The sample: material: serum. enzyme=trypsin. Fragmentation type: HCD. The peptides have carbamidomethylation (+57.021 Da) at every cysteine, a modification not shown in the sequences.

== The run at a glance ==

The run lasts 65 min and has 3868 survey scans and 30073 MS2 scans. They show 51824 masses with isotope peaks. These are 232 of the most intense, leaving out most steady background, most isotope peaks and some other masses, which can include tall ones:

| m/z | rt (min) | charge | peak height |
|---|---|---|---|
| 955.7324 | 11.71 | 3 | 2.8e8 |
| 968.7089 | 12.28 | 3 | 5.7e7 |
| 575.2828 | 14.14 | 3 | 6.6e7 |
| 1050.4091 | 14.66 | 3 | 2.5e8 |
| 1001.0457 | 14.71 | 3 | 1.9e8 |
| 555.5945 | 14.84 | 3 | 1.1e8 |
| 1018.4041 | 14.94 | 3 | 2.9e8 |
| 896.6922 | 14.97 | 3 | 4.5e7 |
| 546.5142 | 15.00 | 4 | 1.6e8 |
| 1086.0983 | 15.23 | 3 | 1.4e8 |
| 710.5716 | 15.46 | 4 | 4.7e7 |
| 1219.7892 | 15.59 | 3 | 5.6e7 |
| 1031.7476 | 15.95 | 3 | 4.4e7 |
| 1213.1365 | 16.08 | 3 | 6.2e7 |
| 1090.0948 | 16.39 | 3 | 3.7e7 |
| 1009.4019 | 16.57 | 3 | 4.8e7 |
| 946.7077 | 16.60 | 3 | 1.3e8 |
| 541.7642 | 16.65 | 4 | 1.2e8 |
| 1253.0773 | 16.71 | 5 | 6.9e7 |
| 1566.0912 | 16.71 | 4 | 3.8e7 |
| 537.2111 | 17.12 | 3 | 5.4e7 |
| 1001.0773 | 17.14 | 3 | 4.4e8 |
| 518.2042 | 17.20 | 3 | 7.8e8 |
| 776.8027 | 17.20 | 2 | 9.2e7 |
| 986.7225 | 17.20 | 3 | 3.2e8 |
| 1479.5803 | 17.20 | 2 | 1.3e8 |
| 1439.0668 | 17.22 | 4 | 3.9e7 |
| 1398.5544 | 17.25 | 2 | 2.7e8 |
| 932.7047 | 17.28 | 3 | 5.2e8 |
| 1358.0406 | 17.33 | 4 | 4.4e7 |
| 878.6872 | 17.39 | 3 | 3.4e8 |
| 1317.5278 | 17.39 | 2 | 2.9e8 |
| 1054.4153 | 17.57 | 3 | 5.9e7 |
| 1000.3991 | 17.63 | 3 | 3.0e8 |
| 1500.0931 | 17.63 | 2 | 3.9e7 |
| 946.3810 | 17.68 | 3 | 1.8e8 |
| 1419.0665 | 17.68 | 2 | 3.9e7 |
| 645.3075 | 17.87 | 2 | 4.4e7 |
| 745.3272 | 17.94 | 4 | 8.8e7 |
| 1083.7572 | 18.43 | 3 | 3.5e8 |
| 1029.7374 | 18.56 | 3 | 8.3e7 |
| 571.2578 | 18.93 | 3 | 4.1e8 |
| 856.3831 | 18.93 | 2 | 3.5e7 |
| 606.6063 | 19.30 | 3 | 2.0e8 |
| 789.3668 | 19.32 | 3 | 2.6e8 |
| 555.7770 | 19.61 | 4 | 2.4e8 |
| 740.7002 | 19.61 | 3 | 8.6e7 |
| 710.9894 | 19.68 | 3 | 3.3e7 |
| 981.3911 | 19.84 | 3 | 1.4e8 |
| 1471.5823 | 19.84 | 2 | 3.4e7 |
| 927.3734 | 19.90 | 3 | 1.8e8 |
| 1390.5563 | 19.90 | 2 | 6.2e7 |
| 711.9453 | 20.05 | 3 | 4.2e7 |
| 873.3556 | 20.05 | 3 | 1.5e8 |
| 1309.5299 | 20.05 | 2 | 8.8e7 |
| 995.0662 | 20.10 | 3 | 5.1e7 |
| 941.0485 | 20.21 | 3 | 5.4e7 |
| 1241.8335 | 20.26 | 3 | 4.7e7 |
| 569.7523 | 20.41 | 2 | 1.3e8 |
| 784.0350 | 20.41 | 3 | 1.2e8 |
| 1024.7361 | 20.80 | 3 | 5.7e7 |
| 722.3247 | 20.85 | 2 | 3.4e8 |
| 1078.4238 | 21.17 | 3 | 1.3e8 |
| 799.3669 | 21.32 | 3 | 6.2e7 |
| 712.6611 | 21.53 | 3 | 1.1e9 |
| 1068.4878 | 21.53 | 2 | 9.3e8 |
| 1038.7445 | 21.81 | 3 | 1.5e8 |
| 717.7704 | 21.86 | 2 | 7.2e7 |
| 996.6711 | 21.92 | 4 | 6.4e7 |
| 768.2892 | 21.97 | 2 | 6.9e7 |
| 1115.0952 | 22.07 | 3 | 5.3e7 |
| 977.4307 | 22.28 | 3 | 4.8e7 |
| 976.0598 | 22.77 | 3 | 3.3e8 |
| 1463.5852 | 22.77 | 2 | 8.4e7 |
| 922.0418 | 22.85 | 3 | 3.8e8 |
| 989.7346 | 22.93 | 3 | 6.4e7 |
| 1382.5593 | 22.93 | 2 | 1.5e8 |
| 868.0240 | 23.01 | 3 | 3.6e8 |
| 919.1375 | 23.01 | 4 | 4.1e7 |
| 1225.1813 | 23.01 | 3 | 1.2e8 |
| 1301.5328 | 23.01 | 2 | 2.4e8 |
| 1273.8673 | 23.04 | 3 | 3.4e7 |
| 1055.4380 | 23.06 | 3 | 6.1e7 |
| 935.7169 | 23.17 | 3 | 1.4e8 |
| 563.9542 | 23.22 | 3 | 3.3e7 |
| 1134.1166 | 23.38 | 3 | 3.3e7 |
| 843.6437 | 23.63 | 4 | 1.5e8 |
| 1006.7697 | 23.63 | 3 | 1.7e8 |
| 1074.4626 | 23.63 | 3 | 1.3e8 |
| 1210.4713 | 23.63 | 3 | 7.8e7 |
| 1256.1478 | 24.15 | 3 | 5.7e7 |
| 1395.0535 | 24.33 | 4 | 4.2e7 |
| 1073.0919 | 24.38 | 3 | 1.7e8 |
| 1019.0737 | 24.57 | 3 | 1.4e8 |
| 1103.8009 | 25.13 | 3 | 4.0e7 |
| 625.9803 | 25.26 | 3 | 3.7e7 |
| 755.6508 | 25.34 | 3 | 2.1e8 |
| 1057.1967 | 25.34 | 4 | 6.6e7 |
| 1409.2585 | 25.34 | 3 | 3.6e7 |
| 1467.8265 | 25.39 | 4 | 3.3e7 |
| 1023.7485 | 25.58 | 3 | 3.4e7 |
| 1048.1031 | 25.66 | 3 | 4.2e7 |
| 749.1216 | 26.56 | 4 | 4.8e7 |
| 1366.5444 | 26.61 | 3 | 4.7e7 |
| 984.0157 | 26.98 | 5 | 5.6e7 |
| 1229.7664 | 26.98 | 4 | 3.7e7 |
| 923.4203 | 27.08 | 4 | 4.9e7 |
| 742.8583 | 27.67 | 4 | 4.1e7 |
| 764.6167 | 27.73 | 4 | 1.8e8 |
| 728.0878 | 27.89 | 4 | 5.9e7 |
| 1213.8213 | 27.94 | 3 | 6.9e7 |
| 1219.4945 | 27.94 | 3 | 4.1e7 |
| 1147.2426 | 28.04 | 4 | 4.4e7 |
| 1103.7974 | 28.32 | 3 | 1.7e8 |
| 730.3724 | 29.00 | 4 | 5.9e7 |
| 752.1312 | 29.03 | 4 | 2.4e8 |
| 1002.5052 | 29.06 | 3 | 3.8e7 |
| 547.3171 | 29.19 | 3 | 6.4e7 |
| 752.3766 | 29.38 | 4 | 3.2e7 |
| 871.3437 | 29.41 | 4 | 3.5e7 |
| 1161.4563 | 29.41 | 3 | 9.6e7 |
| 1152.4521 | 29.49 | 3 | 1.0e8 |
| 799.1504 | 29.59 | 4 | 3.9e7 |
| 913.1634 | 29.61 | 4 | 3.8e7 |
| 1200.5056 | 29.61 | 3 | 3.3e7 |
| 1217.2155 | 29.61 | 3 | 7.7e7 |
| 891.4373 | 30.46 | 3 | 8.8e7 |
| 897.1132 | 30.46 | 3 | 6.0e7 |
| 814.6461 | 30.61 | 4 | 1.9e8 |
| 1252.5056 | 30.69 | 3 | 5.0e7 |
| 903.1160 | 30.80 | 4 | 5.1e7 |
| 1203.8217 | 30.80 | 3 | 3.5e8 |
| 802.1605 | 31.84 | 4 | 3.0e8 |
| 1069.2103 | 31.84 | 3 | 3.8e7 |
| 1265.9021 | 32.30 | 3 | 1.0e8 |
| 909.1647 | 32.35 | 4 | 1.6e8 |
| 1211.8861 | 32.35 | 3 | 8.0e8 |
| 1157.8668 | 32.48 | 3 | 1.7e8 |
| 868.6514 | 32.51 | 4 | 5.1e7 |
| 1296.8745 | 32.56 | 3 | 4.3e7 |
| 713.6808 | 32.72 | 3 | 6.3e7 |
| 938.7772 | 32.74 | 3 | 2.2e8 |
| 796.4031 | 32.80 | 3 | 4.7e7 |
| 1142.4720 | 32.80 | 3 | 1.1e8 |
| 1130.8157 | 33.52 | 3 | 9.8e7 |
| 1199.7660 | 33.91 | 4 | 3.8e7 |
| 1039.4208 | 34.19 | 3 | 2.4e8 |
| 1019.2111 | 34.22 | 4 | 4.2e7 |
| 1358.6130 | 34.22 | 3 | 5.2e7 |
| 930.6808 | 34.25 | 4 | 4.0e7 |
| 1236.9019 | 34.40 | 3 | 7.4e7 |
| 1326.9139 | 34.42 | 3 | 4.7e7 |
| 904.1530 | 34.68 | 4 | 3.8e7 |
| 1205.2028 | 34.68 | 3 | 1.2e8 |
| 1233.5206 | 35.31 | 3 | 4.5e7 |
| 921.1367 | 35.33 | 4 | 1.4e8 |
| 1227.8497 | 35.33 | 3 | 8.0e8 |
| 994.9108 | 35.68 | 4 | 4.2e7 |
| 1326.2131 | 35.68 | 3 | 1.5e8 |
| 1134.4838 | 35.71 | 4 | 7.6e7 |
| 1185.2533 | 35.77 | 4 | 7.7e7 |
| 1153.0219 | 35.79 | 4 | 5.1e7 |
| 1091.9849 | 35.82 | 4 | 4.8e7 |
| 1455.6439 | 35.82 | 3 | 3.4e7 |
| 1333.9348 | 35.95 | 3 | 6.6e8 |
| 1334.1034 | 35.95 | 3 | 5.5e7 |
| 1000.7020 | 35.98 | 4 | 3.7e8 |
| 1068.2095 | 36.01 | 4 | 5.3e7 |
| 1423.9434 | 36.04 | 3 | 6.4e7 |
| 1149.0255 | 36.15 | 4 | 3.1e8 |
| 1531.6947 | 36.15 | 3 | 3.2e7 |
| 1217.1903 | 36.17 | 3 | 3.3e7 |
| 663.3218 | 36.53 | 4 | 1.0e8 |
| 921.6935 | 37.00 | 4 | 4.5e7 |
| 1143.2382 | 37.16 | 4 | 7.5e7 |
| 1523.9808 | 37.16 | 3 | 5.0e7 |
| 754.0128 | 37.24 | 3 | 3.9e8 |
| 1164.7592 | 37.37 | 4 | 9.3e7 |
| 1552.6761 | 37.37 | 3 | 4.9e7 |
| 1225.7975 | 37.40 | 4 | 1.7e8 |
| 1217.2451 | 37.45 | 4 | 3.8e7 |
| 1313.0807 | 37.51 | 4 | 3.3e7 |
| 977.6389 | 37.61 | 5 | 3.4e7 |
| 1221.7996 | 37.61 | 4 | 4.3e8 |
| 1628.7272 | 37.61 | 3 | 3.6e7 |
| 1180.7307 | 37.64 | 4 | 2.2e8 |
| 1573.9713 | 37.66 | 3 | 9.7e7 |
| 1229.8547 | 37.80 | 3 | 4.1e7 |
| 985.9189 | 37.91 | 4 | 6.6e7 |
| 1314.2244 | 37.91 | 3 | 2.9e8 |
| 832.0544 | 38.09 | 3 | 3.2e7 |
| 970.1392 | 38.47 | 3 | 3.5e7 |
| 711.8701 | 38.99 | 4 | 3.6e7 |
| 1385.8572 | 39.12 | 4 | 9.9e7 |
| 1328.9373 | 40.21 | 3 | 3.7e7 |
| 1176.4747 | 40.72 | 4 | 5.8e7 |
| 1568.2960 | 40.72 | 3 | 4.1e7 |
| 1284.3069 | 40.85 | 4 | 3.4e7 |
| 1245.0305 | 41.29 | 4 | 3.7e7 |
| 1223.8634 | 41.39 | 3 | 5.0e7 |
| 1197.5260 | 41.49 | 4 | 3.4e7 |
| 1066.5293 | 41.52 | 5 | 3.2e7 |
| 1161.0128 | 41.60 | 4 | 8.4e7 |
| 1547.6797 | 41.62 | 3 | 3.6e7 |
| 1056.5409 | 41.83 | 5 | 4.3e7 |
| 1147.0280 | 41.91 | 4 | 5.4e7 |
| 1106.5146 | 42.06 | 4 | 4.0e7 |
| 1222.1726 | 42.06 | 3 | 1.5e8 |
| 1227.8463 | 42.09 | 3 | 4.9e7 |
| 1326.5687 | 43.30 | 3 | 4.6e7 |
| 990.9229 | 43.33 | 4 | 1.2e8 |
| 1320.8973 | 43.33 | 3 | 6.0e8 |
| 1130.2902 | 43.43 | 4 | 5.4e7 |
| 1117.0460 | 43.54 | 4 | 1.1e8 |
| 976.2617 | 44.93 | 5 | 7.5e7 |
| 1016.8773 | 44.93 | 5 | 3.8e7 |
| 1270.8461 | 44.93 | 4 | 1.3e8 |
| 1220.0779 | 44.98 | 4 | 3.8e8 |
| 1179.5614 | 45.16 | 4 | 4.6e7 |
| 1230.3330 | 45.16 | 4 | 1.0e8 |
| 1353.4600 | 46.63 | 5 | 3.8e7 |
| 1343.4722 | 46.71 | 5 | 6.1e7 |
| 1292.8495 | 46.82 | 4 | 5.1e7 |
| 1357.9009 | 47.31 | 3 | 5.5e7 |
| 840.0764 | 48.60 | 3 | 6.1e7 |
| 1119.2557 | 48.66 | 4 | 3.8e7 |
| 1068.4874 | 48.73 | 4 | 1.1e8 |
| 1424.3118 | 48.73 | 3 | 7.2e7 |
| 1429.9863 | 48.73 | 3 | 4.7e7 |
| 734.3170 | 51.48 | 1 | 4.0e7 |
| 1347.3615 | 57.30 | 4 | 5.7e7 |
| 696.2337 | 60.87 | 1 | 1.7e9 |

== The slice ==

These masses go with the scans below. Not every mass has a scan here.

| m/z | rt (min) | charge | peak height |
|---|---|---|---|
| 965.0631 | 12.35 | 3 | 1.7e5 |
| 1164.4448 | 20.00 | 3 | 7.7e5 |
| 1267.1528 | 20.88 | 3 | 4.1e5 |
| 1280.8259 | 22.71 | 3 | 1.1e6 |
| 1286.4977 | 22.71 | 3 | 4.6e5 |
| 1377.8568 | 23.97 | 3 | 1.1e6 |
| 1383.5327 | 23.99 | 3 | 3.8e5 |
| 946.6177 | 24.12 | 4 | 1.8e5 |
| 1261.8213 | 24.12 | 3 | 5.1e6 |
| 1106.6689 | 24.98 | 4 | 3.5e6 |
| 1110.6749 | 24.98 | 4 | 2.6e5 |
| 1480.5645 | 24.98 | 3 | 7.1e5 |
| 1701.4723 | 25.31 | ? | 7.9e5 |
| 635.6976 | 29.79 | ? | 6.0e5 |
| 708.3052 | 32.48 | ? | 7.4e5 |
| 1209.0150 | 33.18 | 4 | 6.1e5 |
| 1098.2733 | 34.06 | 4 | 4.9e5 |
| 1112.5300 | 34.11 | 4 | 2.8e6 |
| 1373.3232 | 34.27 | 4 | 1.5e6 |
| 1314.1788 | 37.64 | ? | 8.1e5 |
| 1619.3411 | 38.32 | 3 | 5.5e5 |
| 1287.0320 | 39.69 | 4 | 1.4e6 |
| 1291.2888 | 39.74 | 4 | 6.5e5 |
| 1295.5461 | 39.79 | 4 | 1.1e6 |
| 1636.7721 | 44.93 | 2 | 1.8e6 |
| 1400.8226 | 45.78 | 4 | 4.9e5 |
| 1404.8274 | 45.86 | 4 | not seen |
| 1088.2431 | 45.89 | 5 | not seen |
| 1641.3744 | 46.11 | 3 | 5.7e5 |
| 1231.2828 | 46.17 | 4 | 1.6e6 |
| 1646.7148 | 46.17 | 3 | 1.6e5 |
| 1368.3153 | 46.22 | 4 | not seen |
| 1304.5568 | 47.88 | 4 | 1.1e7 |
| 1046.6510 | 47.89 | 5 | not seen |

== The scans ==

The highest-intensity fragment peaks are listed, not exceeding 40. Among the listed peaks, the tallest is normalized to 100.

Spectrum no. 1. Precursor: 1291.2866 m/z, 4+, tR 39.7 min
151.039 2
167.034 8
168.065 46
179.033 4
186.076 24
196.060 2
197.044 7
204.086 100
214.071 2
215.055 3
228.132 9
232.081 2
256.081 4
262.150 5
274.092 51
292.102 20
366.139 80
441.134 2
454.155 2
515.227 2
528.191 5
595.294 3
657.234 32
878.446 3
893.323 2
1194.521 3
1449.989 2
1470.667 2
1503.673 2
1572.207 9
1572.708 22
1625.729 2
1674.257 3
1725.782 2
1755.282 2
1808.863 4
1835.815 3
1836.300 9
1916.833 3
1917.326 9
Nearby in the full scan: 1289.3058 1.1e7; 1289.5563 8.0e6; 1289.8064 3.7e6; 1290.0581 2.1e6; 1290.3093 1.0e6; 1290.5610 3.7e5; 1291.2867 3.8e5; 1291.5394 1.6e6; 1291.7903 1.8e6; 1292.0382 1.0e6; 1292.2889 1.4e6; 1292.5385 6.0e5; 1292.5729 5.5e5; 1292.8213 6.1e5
Matched peaks: -
Leading candidate: no peptide assigned

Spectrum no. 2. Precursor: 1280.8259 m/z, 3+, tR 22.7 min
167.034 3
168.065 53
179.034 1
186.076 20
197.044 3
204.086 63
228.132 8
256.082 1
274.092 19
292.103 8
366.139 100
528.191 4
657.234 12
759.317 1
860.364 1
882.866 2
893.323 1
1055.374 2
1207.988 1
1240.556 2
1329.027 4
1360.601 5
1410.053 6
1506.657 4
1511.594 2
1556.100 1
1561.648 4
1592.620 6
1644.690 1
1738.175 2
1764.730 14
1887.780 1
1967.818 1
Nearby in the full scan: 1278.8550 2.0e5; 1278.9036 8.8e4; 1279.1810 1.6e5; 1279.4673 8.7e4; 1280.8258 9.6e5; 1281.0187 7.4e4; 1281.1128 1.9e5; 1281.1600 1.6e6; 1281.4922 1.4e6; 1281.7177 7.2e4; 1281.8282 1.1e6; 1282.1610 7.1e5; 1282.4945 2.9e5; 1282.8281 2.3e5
Matched peaks: -
Leading candidate: unidentified

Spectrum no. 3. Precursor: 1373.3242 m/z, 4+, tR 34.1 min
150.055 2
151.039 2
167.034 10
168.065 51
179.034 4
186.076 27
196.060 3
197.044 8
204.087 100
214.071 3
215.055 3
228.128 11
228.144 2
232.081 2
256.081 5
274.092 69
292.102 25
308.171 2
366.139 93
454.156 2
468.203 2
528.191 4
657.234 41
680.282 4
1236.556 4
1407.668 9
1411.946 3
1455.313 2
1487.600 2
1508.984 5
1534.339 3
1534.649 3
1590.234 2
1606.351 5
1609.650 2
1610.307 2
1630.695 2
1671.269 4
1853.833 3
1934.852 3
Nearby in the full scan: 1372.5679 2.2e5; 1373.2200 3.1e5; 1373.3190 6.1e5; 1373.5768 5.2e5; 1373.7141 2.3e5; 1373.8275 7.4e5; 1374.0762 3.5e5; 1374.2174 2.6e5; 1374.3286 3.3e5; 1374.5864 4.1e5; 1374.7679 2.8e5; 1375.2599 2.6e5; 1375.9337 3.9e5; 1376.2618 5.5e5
Matched peaks: -
Leading candidate: unknown

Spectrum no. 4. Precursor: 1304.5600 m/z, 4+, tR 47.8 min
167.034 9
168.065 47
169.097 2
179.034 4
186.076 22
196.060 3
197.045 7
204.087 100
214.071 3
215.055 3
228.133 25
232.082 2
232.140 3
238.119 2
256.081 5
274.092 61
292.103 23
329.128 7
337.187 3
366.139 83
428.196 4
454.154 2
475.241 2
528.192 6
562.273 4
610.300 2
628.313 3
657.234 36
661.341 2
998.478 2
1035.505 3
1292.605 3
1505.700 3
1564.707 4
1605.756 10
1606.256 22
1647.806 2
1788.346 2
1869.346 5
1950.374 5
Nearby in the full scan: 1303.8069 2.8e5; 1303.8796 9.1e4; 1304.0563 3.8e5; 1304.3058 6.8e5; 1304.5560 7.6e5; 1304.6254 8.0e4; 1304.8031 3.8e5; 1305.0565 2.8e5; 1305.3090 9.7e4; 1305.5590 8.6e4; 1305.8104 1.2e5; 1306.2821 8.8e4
Matched peaks: y2 = 232.140; y4 = 475.241; y5 = 562.273; y6 = 661.341; y9 = 1035.505; b6 = 628.313; b9 = 998.478; b6-H2O = 610.300; ox HexNAc-2H2O = 168.065; ox HexNAc-H2O = 186.076; ox HexNAc = 204.087; ox NeuAc-H2O = 274.092; ox NeuAc = 292.103; ox HexHexNAc = 366.139; ox Hex2HexNAc = 528.192; ox HexHexNAcNeuAc = 657.234; Y1 2+ = 1605.756; Y4 2+ = 1869.346; Y5 2+ = 1950.374; int PA = 169.097; int PAC = 329.128; int PACV = 428.196; Y1 2+ isotope = 1606.256
Leading candidate: SIPACVPWSPYLFQPNDTCIVSGWGR carrying about 2206 Da of N-glycan of unsettled composition, taking the precursor as the M+2 isotope peak
Reliability: highly likely
Competing matches: -

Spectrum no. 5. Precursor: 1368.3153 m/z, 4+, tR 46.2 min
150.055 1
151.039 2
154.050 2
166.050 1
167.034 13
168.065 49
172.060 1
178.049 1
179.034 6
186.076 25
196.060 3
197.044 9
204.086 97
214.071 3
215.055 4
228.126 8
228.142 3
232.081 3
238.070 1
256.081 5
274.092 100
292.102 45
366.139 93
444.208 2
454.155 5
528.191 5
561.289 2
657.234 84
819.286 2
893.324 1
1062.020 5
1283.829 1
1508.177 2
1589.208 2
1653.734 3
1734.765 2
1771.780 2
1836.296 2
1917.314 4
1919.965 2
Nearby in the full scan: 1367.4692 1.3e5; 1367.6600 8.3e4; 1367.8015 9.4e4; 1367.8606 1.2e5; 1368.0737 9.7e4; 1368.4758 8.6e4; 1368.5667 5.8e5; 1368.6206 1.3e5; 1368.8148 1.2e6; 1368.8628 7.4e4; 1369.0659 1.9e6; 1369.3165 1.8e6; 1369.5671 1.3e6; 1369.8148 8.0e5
Matched peaks: -
Leading candidate: unassigned

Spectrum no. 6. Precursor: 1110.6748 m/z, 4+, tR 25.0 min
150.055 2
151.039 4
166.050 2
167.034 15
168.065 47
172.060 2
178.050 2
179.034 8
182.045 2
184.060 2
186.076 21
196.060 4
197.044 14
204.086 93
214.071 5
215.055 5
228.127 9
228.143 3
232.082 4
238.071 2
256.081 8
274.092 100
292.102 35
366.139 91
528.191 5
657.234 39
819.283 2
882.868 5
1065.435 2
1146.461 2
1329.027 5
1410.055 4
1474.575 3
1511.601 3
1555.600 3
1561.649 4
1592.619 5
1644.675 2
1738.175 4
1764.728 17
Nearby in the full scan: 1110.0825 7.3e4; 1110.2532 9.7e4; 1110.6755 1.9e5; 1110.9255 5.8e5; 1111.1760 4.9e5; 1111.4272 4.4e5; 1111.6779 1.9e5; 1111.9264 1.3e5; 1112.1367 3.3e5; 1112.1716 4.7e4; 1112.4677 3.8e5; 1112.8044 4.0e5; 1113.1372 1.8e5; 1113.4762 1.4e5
Matched peaks: -
Leading candidate: no reliable match

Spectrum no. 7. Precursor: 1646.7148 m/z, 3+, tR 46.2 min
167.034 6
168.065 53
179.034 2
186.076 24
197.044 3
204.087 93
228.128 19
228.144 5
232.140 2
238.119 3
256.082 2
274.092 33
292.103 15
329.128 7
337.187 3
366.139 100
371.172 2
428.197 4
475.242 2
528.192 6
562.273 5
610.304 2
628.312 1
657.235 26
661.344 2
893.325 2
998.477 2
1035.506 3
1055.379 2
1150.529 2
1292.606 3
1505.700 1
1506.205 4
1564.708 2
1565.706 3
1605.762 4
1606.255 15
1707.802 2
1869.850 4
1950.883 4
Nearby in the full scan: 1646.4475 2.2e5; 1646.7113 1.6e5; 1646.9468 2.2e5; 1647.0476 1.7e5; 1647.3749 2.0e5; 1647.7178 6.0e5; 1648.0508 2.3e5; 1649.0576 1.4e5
Matched peaks: -
Leading candidate: unknown

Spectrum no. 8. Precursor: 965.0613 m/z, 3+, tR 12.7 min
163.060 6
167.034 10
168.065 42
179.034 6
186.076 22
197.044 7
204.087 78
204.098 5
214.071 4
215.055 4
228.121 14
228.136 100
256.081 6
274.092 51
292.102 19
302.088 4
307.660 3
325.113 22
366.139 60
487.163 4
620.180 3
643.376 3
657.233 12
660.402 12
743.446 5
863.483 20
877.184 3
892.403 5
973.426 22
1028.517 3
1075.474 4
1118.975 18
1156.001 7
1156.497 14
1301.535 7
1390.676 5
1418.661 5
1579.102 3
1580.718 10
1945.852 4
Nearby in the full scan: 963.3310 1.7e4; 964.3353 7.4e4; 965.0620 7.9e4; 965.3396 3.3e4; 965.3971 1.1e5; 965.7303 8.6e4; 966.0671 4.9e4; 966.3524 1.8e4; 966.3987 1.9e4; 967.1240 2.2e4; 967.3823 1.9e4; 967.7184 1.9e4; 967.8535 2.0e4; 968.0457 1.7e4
Matched peaks: -
Leading candidate: not identified

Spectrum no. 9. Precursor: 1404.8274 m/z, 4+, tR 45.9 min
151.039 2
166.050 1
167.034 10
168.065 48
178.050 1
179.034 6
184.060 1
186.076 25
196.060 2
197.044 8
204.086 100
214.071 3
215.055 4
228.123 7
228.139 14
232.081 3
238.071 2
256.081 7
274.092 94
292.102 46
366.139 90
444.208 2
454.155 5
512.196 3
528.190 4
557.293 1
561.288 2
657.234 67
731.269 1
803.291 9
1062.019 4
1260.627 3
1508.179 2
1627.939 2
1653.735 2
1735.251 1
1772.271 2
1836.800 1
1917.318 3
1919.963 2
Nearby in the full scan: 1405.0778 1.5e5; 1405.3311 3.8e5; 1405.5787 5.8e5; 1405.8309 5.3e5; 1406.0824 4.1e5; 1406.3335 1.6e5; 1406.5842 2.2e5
Matched peaks: -
Leading candidate: no reliable match

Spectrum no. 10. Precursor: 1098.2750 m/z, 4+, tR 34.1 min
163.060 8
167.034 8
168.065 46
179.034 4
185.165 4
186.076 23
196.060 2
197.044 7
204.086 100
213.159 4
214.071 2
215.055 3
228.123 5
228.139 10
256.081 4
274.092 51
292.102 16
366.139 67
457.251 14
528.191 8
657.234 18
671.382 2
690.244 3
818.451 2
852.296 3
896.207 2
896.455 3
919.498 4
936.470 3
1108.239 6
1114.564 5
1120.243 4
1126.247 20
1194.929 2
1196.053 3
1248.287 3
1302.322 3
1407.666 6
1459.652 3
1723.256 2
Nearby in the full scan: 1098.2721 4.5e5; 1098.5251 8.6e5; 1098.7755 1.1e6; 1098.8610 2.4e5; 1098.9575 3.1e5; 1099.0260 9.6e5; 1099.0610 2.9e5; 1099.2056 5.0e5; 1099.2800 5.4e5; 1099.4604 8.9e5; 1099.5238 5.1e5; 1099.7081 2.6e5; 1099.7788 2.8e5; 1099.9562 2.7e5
Matched peaks: -
Leading candidate: unknown

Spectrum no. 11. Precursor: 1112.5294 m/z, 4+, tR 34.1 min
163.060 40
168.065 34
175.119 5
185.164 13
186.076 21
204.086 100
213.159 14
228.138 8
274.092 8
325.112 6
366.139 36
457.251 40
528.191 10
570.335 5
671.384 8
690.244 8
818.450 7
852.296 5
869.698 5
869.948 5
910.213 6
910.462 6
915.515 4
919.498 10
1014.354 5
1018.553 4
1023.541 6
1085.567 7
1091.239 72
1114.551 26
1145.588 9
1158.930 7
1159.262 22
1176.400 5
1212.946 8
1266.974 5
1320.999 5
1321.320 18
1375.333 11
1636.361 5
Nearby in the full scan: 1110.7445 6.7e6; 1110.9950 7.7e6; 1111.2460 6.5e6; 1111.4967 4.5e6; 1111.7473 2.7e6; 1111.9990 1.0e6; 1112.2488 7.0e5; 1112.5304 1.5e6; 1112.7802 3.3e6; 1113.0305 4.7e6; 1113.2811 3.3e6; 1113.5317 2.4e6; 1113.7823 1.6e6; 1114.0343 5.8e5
Matched peaks: -
Leading candidate: none found

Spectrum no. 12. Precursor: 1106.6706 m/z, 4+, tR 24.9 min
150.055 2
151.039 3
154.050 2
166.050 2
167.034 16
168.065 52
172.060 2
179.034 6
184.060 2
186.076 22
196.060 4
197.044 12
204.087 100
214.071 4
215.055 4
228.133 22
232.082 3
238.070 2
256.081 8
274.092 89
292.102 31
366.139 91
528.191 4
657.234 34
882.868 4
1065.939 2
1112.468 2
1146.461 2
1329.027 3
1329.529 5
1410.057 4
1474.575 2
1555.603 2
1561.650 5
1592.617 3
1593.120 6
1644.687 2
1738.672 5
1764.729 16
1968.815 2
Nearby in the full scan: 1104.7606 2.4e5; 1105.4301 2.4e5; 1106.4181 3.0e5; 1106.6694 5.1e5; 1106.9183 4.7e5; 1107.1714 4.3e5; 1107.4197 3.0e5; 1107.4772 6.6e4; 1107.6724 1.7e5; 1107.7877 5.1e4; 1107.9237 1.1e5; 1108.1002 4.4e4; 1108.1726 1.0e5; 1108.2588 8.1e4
Matched peaks: -
Leading candidate: none found

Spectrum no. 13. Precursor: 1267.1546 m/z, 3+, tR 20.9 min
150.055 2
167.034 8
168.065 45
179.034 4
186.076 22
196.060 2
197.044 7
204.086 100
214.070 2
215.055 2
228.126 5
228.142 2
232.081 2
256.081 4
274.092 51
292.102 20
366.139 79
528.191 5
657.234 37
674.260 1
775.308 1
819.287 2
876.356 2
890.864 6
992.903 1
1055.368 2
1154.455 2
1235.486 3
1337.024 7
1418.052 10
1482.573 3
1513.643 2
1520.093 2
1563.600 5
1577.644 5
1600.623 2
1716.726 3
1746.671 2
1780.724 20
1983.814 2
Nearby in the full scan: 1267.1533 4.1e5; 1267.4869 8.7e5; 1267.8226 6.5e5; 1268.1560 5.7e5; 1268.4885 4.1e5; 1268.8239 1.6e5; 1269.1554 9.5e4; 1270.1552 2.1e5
Matched peaks: y5 = 674.260; y6 = 775.308; y7 = 876.356; ox HexNAc-2H2O = 168.065; ox HexNAc-H2O = 186.076; ox HexNAc = 204.086; ox NeuAc-H2O = 274.092; ox NeuAc = 292.102; ox HexHexNAc = 366.139; ox Hex2HexNAc = 528.191; ox HexHexNAcNeuAc = 657.234; Y1 2+ = 890.864; Y4 2+ = 1154.455; Y5 2+ = 1235.486; Y0 = 1577.644; Y1 = 1780.724; Y2 = 1983.814
Leading candidate: ISEENETTCYM(ox)GK, glycosylated (about 2222 Da of glycan, composition uncertain)
Reliability: highly likely
Competing matches: -

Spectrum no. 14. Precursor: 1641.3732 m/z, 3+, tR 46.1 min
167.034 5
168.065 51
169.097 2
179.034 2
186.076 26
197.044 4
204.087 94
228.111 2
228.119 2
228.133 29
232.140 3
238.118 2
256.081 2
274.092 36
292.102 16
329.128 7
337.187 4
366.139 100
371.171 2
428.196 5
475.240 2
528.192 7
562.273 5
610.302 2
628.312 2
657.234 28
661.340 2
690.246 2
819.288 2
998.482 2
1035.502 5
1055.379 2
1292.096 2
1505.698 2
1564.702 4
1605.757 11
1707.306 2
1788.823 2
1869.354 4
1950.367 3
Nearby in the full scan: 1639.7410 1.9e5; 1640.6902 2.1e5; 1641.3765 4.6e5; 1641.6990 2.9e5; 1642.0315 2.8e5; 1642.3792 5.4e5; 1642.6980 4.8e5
Matched peaks: y2 = 232.140; y4 = 475.240; y5 = 562.273; y6 = 661.340; y9 = 1035.502; b6 = 628.312; b9 = 998.482; b6-H2O = 610.302; ox HexNAc-2H2O = 168.065; ox HexNAc-H2O = 186.076; ox HexNAc = 204.087; ox NeuAc-H2O = 274.092; ox NeuAc = 292.102; ox HexHexNAc = 366.139; ox Hex2HexNAc = 528.192; ox HexHexNAcNeuAc = 657.234; Y1 2+ = 1605.757; Y2 2+ = 1707.306; Y4 2+ = 1869.354; Y5 2+ = 1950.367; int PA = 169.097; int PAC = 329.128; int PWS = 371.171; int PACV = 428.196
Leading candidate: SIPACVPWSPYLFQPN(HexNAc4Hex5NeuAc1)DTCIVSGWGR selected as M+1
Reliability: highly likely
Competing matches: -

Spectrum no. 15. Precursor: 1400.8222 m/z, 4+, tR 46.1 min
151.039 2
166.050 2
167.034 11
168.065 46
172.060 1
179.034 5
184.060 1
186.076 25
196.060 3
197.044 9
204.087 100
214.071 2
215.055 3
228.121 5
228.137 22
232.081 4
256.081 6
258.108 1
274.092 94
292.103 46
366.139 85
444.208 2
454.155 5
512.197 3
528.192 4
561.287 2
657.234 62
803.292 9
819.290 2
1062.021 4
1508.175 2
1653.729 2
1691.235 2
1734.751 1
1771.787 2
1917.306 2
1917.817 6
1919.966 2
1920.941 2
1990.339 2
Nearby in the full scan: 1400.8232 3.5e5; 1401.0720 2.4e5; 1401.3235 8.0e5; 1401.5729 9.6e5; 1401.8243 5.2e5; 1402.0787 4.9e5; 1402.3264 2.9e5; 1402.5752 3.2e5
Matched peaks: -
Leading candidate: no confident match

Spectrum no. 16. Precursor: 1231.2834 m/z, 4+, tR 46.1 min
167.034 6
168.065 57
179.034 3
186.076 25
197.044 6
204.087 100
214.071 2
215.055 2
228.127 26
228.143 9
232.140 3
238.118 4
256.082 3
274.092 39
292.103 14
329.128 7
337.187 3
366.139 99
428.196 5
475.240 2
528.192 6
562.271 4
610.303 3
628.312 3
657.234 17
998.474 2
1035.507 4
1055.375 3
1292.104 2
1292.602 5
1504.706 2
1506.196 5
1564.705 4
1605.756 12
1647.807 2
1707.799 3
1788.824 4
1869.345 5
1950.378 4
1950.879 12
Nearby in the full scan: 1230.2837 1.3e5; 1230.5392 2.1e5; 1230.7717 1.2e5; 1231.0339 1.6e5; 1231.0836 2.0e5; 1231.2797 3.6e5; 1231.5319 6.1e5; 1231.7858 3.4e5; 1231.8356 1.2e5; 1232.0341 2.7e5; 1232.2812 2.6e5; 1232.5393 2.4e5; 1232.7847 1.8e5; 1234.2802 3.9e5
Matched peaks: y2 = 232.140; y4 = 475.240; y5 = 562.271; y9 = 1035.507; b6 = 628.312; b9 = 998.474; b6-H2O = 610.303; ox HexNAc-2H2O = 168.065; ox HexNAc-H2O = 186.076; ox HexNAc = 204.087; ox NeuAc-H2O = 274.092; ox NeuAc = 292.103; ox HexHexNAc = 366.139; ox Hex2HexNAc = 528.192; ox HexHexNAcNeuAc = 657.234; Y1 2+ = 1605.756; Y4 2+ = 1869.345; Y5 2+ = 1950.378; int PAC = 329.128; int PACV = 428.196; Y5 2+ isotope = 1950.879
Leading candidate: SIPACVPWSPYLFQPN(HexNAc4Hex5NeuAc1)DTCIVSGWGR selected as M+1
Reliability: highly likely
Competing matches: -

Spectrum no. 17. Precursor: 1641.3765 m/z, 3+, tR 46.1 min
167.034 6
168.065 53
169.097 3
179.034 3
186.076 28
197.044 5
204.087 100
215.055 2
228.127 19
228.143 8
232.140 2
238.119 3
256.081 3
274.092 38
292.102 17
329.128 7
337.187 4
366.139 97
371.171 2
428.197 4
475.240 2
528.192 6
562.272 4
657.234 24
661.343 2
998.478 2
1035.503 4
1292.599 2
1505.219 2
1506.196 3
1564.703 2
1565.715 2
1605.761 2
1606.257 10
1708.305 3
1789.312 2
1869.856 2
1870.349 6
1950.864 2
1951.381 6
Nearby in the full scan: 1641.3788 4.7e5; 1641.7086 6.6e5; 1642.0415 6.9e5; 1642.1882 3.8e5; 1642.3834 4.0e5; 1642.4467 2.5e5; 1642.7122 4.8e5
Matched peaks: -
Leading candidate: no reliable match

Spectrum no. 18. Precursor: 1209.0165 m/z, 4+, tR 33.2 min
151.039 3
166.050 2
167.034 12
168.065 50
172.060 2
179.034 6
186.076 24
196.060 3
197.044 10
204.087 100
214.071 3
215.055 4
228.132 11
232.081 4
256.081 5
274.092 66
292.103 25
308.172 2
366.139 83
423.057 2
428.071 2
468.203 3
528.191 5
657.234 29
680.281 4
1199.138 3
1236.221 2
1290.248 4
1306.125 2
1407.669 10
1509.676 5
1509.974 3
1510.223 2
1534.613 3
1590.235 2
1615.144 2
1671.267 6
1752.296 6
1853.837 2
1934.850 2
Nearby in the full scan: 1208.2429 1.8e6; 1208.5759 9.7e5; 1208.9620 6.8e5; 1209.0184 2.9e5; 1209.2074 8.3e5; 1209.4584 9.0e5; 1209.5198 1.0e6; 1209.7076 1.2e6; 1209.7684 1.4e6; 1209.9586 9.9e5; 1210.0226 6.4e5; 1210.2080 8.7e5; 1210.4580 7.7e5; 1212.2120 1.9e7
Matched peaks: -
Leading candidate: unknown

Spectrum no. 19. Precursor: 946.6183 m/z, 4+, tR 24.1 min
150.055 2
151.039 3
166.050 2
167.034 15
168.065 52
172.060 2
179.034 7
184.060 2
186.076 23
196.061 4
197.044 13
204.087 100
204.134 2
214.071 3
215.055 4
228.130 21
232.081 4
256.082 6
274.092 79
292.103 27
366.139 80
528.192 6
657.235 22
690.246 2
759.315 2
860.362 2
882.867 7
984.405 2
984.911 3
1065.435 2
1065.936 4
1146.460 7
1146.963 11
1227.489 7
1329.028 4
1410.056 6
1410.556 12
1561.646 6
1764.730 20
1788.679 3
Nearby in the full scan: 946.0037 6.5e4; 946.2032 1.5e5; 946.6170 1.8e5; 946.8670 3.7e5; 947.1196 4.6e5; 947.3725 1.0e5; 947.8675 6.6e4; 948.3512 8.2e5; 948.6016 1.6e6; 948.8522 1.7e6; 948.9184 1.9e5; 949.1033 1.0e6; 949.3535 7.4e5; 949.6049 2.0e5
Matched peaks: y2 = 204.134; y6 = 759.315; y7 = 860.362; b10 = 1227.489; ox HexNAc-2H2O = 168.065; ox HexNAc-H2O = 186.076; ox HexNAc = 204.087; ox NeuAc-H2O = 274.092; ox NeuAc = 292.103; ox HexHexNAc = 366.139; ox Hex2HexNAc = 528.192; ox HexHexNAcNeuAc = 657.235; Y1 2+ = 882.867; Y2 2+ = 984.405; Y3 2+ = 1065.435; Y4 2+ = 1146.460; Y0 = 1561.646; Y1 = 1764.730; Y2 2+ isotope = 984.911; Y3 2+ isotope = 1065.936; Y4 2+ isotope = 1146.963
Leading candidate: ISEENETTCYMGK with an N-glycan of about 2222 Da, composition not settled
Reliability: highly likely
Competing matches: -

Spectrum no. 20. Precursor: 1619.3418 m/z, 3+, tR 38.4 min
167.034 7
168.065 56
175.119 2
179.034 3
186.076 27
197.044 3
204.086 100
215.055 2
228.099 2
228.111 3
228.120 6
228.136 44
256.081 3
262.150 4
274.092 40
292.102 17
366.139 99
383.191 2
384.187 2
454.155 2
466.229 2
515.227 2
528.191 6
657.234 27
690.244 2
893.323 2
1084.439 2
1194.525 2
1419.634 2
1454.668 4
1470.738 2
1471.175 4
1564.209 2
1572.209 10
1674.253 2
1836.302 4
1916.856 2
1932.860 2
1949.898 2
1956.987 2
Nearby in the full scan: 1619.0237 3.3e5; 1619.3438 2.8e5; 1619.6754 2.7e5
Matched peaks: -
Leading candidate: unidentified

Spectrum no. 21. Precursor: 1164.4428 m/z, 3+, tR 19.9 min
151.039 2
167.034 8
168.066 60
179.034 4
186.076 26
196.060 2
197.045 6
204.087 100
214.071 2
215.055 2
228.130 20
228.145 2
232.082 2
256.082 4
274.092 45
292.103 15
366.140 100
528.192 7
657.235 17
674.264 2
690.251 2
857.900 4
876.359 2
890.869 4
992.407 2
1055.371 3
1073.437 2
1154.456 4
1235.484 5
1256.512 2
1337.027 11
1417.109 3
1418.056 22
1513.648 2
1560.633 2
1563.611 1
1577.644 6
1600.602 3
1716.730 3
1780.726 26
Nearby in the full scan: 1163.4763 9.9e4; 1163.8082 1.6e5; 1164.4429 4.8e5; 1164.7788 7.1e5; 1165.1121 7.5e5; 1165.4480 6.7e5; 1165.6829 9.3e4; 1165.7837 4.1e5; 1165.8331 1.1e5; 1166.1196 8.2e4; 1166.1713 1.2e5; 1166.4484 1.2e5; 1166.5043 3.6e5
Matched peaks: -
Leading candidate: no reliable match

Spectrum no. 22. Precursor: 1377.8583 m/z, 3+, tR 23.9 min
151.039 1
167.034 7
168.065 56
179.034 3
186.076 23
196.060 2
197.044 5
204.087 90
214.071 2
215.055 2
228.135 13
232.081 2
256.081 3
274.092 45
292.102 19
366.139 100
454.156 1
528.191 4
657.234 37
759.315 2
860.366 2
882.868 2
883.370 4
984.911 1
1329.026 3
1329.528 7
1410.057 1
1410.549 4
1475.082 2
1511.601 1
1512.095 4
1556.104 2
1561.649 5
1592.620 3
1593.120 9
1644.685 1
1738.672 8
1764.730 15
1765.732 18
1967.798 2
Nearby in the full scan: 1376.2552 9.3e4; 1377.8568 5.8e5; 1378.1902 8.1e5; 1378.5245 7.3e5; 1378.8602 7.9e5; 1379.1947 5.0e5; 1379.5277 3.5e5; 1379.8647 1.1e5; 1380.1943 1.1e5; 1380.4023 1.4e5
Matched peaks: -
Leading candidate: no reliable match

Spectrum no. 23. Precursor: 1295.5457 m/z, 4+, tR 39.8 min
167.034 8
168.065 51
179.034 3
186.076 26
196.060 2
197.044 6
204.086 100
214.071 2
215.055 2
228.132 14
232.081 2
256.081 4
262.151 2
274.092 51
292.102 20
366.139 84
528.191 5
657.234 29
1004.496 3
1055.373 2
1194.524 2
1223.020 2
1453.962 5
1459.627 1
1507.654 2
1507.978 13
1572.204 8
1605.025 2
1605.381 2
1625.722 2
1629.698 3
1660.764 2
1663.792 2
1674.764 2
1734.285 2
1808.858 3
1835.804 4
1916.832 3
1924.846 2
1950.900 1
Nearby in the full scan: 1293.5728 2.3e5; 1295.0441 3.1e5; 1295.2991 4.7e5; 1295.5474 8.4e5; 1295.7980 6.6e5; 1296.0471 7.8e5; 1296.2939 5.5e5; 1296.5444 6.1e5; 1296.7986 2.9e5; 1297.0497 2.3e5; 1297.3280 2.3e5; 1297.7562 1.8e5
Matched peaks: -
Leading candidate: unidentified

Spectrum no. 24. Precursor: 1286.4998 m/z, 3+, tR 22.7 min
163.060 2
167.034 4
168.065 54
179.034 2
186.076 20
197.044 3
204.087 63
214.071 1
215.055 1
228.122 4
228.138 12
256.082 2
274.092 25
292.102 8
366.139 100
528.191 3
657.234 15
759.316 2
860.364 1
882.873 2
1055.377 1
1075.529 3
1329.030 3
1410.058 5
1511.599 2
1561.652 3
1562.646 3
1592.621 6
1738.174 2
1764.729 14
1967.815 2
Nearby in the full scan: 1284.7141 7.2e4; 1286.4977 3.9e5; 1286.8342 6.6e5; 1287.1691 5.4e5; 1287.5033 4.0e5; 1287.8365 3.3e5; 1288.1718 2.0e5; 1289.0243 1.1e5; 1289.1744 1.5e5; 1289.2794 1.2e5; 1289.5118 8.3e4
Matched peaks: -
Leading candidate: no peptide assigned

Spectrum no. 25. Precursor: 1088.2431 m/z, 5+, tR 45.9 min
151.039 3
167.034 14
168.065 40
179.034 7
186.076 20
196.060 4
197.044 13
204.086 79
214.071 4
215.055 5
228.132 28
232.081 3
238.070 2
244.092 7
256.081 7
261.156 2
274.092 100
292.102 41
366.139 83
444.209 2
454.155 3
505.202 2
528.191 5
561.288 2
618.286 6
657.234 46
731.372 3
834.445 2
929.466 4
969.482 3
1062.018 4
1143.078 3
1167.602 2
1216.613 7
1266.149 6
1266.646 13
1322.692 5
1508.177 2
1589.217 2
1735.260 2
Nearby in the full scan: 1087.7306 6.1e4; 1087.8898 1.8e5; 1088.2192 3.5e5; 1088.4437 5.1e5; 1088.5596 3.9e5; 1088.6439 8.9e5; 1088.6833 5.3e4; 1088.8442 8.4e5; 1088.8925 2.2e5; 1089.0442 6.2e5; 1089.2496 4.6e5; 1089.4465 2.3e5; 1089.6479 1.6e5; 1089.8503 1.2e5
Matched peaks: -
Leading candidate: no reliable match

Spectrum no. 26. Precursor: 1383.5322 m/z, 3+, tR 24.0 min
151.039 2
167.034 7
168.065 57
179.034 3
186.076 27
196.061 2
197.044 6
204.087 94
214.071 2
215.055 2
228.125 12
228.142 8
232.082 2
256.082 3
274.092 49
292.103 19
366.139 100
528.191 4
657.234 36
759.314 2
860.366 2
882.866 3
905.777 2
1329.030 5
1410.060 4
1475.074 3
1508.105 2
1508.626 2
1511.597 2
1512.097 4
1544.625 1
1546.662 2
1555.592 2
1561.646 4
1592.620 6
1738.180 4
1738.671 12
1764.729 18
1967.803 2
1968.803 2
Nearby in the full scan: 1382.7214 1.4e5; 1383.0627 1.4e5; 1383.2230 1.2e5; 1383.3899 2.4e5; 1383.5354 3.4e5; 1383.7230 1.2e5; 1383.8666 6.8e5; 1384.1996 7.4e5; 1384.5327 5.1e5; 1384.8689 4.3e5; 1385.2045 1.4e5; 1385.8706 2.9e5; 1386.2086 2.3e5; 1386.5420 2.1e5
Matched peaks: -
Leading candidate: unassigned

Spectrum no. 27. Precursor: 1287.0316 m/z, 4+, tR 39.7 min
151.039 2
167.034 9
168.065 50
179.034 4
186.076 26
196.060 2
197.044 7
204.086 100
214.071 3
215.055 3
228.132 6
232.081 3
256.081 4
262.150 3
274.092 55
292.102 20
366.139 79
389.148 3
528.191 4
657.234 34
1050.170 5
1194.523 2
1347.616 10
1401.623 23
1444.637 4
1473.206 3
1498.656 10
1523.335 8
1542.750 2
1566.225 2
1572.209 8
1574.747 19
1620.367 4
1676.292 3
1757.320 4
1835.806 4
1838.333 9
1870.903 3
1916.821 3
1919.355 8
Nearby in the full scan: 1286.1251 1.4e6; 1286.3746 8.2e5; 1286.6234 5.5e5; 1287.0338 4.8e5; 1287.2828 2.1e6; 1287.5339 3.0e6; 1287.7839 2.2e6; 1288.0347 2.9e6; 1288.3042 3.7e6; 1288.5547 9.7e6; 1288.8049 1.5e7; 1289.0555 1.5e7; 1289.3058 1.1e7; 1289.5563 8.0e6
Matched peaks: -
Leading candidate: unassigned

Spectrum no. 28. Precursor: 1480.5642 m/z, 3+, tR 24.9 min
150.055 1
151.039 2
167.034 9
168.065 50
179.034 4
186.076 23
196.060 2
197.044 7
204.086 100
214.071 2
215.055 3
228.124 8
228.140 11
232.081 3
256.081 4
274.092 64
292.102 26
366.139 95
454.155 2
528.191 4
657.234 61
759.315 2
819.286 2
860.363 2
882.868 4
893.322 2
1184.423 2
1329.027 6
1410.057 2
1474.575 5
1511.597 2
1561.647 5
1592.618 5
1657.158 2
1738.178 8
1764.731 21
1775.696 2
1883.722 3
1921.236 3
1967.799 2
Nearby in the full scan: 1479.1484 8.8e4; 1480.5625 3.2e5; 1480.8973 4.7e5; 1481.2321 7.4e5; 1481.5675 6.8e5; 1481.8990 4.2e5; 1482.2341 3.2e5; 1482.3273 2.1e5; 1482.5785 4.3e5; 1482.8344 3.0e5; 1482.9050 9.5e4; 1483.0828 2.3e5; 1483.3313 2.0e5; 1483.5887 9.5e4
Matched peaks: -
Leading candidate: not identified

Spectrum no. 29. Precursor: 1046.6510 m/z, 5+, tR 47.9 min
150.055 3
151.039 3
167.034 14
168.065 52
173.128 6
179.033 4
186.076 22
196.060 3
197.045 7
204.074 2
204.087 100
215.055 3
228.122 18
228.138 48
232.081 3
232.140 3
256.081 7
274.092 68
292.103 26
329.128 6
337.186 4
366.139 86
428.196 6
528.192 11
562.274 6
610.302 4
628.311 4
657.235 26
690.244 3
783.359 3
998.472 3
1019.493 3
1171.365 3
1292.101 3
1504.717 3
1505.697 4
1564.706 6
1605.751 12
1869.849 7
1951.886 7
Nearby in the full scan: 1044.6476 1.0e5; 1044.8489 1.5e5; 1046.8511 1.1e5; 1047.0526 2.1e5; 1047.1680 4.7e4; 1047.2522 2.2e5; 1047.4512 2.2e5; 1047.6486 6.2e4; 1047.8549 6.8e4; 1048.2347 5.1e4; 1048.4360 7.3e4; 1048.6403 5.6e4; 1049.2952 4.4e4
Matched peaks: -
Leading candidate: no confident match

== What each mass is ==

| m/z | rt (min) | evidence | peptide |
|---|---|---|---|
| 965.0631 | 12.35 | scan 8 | unlabelled |
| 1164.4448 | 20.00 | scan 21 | unlabelled |
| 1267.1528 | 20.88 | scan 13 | ISEENETTCYM(ox)GK plus an N-glycan near 2222 Da; its composition is open |
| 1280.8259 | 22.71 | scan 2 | unlabelled |
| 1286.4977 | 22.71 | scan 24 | unlabelled |
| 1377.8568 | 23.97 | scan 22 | unlabelled |
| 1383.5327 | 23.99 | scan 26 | unlabelled |
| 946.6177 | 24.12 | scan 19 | ISEENETTCYMGK carrying about 2222 Da of N-glycan of unsettled composition |
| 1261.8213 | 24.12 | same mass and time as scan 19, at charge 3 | ISEENETTCYMGK carrying about 2222 Da of N-glycan of unsettled composition |
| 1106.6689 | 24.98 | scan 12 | unlabelled |
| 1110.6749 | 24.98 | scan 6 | unlabelled |
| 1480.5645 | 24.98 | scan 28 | unlabelled |
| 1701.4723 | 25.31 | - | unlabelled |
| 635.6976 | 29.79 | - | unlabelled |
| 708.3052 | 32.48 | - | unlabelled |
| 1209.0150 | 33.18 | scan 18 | unlabelled |
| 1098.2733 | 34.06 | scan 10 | unlabelled |
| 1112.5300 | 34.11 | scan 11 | unlabelled |
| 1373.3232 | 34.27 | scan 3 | unlabelled |
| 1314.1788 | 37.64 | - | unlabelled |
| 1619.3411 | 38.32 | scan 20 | unlabelled |
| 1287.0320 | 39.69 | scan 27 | unlabelled |
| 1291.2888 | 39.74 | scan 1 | unlabelled |
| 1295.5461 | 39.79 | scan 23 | unlabelled |
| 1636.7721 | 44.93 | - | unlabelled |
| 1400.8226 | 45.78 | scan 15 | unlabelled |
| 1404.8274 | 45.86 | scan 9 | unlabelled |
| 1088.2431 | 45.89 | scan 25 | unlabelled |
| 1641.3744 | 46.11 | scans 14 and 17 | SIPACVPWSPYLFQPN(HexNAc4Hex5NeuAc1)DTCIVSGWGR selected as M+1 |
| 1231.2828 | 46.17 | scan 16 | SIPACVPWSPYLFQPN(HexNAc4Hex5NeuAc1)DTCIVSGWGR selected as M+1 |
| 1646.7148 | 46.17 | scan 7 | unlabelled |
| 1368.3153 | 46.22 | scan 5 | unlabelled |
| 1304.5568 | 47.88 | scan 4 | SIPACVPWSPYLFQPNDTCIVSGWGR carrying about 2206 Da of N-glycan of unsettled composition, taking the precursor as the M+2 isotope peak |
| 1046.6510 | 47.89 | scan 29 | unlabelled |